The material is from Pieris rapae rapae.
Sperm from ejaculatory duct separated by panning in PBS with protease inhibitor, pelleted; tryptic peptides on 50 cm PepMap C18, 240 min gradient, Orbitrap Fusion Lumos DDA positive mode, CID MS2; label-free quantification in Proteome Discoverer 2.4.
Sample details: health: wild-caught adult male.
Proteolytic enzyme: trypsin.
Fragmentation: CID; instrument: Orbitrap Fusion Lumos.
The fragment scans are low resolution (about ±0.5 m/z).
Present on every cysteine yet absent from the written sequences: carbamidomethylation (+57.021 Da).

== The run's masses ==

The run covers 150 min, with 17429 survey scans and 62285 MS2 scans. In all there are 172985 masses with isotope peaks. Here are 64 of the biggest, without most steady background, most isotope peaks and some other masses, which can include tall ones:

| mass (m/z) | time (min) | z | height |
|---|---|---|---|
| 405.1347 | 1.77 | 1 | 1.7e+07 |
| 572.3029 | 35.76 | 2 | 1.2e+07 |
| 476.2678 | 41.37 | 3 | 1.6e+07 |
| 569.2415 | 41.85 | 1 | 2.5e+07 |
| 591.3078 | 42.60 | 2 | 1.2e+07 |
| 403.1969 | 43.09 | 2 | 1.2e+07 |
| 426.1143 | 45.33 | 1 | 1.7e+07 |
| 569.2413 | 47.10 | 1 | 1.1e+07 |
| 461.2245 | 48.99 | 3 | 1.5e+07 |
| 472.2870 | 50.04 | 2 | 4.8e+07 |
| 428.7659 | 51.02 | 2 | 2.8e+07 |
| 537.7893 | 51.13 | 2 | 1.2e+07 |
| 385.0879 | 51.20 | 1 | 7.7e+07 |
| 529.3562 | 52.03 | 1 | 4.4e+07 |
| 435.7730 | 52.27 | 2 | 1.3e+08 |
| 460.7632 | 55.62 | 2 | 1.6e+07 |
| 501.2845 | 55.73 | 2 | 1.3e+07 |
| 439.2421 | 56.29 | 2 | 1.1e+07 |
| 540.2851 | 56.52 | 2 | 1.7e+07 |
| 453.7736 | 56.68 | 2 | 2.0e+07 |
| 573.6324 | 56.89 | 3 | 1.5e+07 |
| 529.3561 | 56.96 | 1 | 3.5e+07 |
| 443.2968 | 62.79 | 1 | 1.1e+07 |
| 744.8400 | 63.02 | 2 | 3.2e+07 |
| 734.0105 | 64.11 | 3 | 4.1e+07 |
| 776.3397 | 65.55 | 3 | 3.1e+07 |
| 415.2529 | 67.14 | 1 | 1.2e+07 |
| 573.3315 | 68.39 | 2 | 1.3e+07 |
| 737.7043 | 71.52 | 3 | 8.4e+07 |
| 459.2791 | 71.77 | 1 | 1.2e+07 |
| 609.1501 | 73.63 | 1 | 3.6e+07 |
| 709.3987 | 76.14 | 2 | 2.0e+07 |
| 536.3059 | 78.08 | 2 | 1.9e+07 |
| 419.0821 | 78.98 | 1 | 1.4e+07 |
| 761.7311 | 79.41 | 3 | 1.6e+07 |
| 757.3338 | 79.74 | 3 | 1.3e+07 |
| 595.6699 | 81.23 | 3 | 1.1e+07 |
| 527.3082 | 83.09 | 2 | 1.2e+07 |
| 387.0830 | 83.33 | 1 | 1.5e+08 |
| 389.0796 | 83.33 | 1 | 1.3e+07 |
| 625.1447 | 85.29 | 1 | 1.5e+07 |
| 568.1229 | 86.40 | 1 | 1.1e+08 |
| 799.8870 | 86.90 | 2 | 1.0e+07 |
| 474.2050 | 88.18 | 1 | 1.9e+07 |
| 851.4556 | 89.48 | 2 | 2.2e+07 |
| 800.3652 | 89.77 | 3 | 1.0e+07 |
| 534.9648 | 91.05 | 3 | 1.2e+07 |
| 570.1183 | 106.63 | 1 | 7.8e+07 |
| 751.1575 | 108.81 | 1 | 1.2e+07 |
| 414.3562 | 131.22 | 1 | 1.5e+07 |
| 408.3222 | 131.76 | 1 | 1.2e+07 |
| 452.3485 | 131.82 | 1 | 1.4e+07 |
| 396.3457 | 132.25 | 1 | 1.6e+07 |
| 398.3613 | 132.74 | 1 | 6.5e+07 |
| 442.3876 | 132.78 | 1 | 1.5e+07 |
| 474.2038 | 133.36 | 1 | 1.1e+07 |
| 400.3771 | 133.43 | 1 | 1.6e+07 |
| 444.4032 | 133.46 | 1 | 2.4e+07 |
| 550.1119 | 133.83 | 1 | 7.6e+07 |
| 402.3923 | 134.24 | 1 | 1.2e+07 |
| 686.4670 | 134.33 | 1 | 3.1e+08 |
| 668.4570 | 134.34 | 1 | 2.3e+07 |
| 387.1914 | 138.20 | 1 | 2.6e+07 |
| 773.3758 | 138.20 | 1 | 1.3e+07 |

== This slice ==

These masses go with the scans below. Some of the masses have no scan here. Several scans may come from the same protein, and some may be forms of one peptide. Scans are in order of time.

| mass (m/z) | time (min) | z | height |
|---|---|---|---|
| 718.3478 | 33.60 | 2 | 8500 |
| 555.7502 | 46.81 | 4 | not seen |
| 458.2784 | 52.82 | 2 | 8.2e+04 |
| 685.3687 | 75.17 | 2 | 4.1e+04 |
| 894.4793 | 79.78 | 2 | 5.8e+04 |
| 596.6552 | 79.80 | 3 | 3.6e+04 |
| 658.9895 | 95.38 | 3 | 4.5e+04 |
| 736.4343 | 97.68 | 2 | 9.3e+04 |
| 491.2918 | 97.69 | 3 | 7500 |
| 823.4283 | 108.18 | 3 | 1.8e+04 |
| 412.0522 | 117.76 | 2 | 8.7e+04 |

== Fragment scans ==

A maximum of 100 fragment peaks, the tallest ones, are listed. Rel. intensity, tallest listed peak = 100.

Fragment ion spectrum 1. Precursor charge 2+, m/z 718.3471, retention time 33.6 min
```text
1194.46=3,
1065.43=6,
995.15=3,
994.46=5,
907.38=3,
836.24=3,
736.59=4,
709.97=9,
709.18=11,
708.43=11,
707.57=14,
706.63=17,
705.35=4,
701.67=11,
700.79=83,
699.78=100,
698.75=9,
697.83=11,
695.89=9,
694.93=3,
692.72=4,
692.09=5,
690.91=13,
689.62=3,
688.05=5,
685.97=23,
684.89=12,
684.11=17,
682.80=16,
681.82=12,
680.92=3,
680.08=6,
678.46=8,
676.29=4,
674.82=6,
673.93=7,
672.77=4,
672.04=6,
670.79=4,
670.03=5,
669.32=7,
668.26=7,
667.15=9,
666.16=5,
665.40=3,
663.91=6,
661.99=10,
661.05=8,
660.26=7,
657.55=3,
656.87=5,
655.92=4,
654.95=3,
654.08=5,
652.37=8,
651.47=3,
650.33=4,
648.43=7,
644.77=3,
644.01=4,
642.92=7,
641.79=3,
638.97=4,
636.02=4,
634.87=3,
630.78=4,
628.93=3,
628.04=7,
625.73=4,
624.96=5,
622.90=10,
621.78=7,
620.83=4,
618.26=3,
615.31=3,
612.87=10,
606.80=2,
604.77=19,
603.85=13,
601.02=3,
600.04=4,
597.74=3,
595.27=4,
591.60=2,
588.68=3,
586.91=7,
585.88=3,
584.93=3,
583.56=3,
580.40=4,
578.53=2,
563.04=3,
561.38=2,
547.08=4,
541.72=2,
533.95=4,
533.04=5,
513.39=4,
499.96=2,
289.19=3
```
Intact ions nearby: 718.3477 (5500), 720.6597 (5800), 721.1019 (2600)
Peptide matches:
#1 LQEASAQQQYNR	0.80
#2 none of these	0.20
Protein: SH3 domain-containing protein (PIBRA_LOCUS11258, A0A9P0XHM0, Pieris brassicae), if the peptide is right
Matched peaks: y(2) (289.19) | y(4) (580.40) | y(7) (907.38) | y(8) (994.46) | y(9) (1065.43) | y(10) (1194.46) | y(11)(2+) (661.99) | precursor-18(2+) (709.18)

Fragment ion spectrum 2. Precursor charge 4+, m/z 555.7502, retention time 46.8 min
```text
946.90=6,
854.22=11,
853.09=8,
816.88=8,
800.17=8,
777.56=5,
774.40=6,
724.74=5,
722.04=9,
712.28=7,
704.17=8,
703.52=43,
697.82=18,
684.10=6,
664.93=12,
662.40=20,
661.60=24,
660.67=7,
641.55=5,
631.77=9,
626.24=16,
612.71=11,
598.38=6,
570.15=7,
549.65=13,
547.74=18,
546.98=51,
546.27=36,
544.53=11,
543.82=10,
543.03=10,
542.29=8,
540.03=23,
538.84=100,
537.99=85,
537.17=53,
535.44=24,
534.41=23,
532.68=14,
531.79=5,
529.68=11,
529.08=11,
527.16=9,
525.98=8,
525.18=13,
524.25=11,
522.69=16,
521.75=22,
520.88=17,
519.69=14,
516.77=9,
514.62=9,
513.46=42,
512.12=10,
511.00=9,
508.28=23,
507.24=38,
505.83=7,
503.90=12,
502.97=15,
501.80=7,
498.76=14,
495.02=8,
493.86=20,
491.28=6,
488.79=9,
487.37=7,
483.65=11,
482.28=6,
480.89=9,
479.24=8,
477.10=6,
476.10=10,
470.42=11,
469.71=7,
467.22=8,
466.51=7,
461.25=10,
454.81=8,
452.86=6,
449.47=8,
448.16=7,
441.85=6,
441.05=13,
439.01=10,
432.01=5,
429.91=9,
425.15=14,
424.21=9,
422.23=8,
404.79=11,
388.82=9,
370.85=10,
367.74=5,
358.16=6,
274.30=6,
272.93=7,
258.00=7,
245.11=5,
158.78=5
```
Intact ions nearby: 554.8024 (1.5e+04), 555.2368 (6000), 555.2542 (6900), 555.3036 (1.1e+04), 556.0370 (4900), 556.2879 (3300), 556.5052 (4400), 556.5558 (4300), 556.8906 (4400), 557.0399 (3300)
Peptide matches: unidentified

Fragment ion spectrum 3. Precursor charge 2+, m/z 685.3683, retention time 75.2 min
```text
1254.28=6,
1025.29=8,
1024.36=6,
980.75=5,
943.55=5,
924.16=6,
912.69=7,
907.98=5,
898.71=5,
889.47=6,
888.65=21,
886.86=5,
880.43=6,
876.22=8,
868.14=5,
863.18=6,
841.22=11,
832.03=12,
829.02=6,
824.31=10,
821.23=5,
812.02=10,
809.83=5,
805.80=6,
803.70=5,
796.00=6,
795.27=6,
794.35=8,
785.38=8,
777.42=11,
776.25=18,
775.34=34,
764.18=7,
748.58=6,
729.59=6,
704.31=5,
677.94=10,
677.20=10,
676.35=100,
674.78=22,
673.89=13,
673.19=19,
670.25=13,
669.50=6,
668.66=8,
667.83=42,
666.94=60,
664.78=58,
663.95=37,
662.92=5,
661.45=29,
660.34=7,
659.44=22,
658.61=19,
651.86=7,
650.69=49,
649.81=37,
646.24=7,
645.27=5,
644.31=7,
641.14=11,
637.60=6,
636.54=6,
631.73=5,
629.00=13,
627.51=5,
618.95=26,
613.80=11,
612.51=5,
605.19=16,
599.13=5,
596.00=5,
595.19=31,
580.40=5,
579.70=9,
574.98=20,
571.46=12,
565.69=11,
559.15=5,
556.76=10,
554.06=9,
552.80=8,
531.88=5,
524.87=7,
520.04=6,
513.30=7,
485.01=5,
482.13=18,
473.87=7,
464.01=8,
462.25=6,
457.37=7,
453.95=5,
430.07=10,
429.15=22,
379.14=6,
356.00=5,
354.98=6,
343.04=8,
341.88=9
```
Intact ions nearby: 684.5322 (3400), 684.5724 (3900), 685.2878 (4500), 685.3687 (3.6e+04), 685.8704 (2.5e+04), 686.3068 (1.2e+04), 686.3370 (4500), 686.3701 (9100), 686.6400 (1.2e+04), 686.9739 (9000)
Peptide matches:
#1 (+42.01)-TNSHISLLDLSK	0.99
Protein: Ciliogenesis-associated TTC17-interacting protein N-terminal domain-containing protein (PMACD_LOCUS10649, A0A821UQG2, Pieris macdunnoughi)
Matched peaks: y(4) (462.25) | y(7) (775.34) | y(10)(2+) (556.76) | y(11)(2+) (613.80) | b(4) (482.13) | b(5) (595.19) | a(8) (880.43) | precursor-18(2+) (676.35) | b(5) isotope (596.00) | y(7) isotope (776.25)

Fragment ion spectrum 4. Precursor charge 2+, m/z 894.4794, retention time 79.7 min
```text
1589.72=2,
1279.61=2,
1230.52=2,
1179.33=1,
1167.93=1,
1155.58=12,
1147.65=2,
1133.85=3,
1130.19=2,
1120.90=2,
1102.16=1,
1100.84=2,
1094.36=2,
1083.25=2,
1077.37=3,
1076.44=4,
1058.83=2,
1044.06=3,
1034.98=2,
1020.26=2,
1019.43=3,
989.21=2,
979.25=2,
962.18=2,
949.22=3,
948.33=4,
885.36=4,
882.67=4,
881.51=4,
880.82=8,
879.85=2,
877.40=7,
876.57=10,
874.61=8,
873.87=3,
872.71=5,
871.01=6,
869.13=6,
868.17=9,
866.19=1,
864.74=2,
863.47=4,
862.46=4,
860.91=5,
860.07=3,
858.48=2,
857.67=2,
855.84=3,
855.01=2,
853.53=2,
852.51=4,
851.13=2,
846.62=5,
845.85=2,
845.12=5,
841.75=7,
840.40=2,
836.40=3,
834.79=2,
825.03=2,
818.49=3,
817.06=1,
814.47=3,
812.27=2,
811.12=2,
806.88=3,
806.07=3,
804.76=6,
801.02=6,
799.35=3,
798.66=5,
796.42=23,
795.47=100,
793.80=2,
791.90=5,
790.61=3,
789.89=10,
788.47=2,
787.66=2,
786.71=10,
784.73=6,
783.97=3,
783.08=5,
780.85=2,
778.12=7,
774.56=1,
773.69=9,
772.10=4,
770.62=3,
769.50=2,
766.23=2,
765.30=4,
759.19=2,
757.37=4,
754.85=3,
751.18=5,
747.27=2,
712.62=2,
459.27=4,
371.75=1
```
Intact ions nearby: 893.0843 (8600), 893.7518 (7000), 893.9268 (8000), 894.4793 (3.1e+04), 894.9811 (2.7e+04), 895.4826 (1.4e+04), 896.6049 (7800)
Peptide matches:
#1 VVPVDTTGAGDAFVGALAK	0.99
Protein: Ribokinase (PIBRA_LOCUS10836, A0A9P0XDX1, Pieris brassicae)
Matched peaks: y(5) (459.27) | y(11) (1019.43) | y(12) (1076.44) | y(17)(2+) (795.47) | b(9) (840.40) | b(13) (1230.52) | y(9)-17 (874.61) | y(17)-18(2+) (786.71) | y(12) isotope (1077.37)

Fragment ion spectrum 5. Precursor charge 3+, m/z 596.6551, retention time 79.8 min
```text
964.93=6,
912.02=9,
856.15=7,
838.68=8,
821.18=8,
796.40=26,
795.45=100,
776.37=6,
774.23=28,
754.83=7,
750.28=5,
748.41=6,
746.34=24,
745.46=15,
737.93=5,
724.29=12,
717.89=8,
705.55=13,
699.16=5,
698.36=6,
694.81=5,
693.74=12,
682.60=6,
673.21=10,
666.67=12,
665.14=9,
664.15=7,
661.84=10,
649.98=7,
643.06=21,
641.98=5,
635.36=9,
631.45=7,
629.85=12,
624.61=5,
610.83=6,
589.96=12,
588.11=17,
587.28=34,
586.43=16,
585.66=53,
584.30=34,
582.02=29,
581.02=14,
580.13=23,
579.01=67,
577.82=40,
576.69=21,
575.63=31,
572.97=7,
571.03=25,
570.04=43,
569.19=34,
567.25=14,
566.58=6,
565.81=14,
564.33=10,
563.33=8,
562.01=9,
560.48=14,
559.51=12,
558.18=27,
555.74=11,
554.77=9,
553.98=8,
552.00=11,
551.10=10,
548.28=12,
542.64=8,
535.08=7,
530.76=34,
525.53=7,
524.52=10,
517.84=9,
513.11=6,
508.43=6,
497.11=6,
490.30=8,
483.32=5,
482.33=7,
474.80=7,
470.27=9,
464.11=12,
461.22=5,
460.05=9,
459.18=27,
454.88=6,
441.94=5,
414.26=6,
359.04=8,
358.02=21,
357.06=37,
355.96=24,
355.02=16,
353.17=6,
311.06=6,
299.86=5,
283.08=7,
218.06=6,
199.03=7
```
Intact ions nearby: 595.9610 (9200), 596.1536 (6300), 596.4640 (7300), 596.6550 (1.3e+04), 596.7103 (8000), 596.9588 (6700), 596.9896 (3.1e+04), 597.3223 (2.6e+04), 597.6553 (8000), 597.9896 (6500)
Peptide matches:
#1 VVPVDTTGAGDAFVGALAK	0.90
Protein: Ribokinase (PIBRA_LOCUS10836, A0A9P0XDX1, Pieris brassicae)
Matched peaks: y(2) (218.06) | y(5) (459.18) | y(6) (558.18) | y(7) (705.55) | y(8) (776.37) | y(10)(2+) (474.80) | y(17)(2+) (795.45) | b(2) (199.03) | y(5) isotope (460.05)

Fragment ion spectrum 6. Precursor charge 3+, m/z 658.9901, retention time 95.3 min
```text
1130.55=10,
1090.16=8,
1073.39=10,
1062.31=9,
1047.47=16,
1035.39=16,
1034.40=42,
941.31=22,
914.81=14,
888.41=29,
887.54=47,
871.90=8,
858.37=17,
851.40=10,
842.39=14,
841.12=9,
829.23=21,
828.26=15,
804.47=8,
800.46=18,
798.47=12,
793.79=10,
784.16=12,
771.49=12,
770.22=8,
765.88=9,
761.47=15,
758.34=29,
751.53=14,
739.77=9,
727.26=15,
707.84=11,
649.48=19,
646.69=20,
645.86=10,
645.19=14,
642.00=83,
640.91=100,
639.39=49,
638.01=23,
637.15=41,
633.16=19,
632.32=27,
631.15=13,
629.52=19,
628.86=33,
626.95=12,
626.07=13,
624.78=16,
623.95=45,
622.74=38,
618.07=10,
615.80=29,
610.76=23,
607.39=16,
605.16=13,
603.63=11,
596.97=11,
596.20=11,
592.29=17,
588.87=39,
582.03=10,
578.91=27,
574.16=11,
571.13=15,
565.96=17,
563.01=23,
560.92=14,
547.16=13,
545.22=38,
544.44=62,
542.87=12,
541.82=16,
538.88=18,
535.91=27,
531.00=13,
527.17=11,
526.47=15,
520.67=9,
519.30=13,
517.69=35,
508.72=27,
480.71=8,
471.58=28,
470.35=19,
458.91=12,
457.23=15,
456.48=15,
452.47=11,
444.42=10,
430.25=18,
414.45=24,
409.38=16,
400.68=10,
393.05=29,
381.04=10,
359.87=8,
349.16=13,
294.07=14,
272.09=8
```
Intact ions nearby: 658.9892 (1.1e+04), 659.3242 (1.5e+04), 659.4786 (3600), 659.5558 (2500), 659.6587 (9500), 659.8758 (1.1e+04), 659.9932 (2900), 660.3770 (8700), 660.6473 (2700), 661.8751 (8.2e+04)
Peptide matches:
#1 WREDLQLFSDYLDFK	0.99
Protein: Ciliogenesis-associated TTC17-interacting protein N-terminal domain-containing protein (PMACD_LOCUS10649, A0A821UQG2, Pieris macdunnoughi)
Matched peaks: y(3) (409.38) | y(6) (800.46) | y(7) (887.54) | y(7)(2+) (444.42) | y(8) (1034.40) | y(8)(2+) (517.69) | b(6) (828.26) | b(10)(2+) (645.86) | b(12)(2+) (784.16) | y(2) or b(4)(2+) (294.07) | y(7) isotope (888.41) | y(8) isotope (1035.39)

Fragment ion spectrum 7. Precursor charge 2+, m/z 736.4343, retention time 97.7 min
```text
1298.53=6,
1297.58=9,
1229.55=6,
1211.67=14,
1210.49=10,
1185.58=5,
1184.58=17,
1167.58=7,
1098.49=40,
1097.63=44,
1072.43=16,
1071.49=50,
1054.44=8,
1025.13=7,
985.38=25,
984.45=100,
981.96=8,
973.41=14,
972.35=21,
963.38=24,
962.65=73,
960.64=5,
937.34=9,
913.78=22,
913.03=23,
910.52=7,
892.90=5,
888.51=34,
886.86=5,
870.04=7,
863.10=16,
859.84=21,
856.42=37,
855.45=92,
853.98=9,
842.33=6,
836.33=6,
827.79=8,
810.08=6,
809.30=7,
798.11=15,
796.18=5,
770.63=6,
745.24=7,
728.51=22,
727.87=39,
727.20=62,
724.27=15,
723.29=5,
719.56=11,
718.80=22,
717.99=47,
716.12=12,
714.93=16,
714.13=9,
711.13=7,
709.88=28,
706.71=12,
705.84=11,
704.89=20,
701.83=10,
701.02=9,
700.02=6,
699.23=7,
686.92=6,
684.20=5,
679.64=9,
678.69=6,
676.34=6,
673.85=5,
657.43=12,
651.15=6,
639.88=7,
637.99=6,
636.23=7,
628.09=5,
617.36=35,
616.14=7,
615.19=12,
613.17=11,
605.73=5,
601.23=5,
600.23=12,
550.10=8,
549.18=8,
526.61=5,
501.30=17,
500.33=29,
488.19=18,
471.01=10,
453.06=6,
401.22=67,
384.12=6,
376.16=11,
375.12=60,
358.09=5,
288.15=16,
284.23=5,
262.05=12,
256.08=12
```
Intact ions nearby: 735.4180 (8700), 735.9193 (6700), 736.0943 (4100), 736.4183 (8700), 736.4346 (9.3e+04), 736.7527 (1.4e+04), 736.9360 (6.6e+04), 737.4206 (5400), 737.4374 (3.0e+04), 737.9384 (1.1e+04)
Peptide matches:
#1 NFLLEGANIVLLR	0.99
Protein: Ciliogenesis-associated TTC17-interacting protein N-terminal domain-containing protein (PMACD_LOCUS10649, A0A821UQG2, Pieris macdunnoughi)
Matched peaks: y(2) (288.15) | y(3) (401.22) | y(4) (500.33) | y(5) (613.17) | y(8) (855.45) | y(9) (984.45) | y(10) (1097.63) | y(11) (1210.49) | y(12)(2+) (679.64) | b(2) (262.05) | b(3) (375.12) | b(4) (488.19) | b(5) (617.36) | b(7) (745.24) | b(9) (972.35) | b(10) (1071.49) | b(11) (1184.58) | b(12) (1297.58) | y(3)-17 (384.12) | b(3)-17 (358.09) | b(4)-17 (471.01) | b(5)-17 (600.23) | b(8)-17 (842.33) | b(10)-17 (1054.44) | b(11)-17 (1167.58) | b(3) isotope (376.16) | b(5)-17 isotope (601.23) | y(8) isotope (856.42) | b(9) isotope (973.41) | y(9) isotope (985.38) | b(10) isotope (1072.43) | b(11) isotope (1185.58) | b(12) isotope (1298.53)

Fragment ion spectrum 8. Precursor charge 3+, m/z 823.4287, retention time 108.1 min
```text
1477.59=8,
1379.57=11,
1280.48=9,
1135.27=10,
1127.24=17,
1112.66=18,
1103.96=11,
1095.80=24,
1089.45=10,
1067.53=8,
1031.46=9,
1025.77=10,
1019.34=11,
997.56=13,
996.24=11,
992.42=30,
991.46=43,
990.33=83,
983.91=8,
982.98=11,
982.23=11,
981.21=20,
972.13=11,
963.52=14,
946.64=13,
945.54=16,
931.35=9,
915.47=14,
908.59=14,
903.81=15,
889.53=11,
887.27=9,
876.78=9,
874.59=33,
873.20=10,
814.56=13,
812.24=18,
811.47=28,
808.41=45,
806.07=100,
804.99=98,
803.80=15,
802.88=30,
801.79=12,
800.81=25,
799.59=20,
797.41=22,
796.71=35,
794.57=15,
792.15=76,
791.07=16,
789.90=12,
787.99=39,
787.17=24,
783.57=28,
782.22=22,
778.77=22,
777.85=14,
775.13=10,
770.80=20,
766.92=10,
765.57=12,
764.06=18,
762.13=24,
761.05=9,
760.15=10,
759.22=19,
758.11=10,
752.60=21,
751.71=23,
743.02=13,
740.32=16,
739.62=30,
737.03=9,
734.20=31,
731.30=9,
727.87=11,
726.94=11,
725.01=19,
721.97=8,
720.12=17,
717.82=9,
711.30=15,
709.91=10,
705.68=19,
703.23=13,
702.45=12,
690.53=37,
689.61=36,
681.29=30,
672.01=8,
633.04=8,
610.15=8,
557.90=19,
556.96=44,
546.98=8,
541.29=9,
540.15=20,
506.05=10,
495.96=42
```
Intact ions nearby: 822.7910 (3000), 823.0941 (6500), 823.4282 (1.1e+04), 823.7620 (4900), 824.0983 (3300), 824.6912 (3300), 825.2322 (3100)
Peptide matches:
#1 NYEVTIPLYDAVVPEVSAFVNK at M+1	0.75
#2 none of these	0.25
Protein: CS domain-containing protein (PIBRA_LOCUS1045, A0A9P0X070, Pieris brassicae), if the peptide is right
Matched peaks: y(9) (990.33) | y(9)(2+) (495.96) | y(10) (1089.45) | y(16)(2+) (874.59) | y(17)(2+) (931.35) | y(20)(2+) (1095.80) | b(12)(2+) (689.61) | b(13)(2+) (739.62) | b(14)(2+) (787.99) | b(17)(2+) (945.54) | b(18)(2+) (981.21) | y(9) isotope (991.46)

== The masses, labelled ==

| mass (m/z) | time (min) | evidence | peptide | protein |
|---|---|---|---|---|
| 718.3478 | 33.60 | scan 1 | LQEASAQQQYNR (uncertain) | SH3 domain-containing protein (A0A9P0XHM0), if the peptide is right |
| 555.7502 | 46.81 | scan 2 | unassigned | - |
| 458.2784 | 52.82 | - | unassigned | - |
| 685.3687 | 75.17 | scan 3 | (+42.01)-TNSHISLLDLSK | Ciliogenesis-associated TTC17-interacting protein N-terminal domain-containing protein (A0A821UQG2) |
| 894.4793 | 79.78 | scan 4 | VVPVDTTGAGDAFVGALAK | Ribokinase (A0A9P0XDX1) |
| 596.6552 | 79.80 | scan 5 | VVPVDTTGAGDAFVGALAK | Ribokinase (A0A9P0XDX1) |
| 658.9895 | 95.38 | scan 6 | WREDLQLFSDYLDFK | Ciliogenesis-associated TTC17-interacting protein N-terminal domain-containing protein (A0A821UQG2) |
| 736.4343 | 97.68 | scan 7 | NFLLEGANIVLLR | Ciliogenesis-associated TTC17-interacting protein N-terminal domain-containing protein (A0A821UQG2) |
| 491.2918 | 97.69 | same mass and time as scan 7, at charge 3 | NFLLEGANIVLLR | Ciliogenesis-associated TTC17-interacting protein N-terminal domain-containing protein (A0A821UQG2) |
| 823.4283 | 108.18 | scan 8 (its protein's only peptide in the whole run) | NYEVTIPLYDAVVPEVSAFVNK at M+1 (uncertain) | CS domain-containing protein (A0A9P0X070), if the peptide is right (rests on one peptide) |
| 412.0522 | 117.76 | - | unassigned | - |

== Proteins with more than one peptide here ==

- Scans 3, 6 and 7: 3 peptides of Ciliogenesis-associated TTC17-interacting protein N-terminal domain-containing protein (PMACD_LOCUS10649, A0A821UQG2, Pieris macdunnoughi). These scans cover residues 2-13, 599-611 and 719-733 of its 806 residues.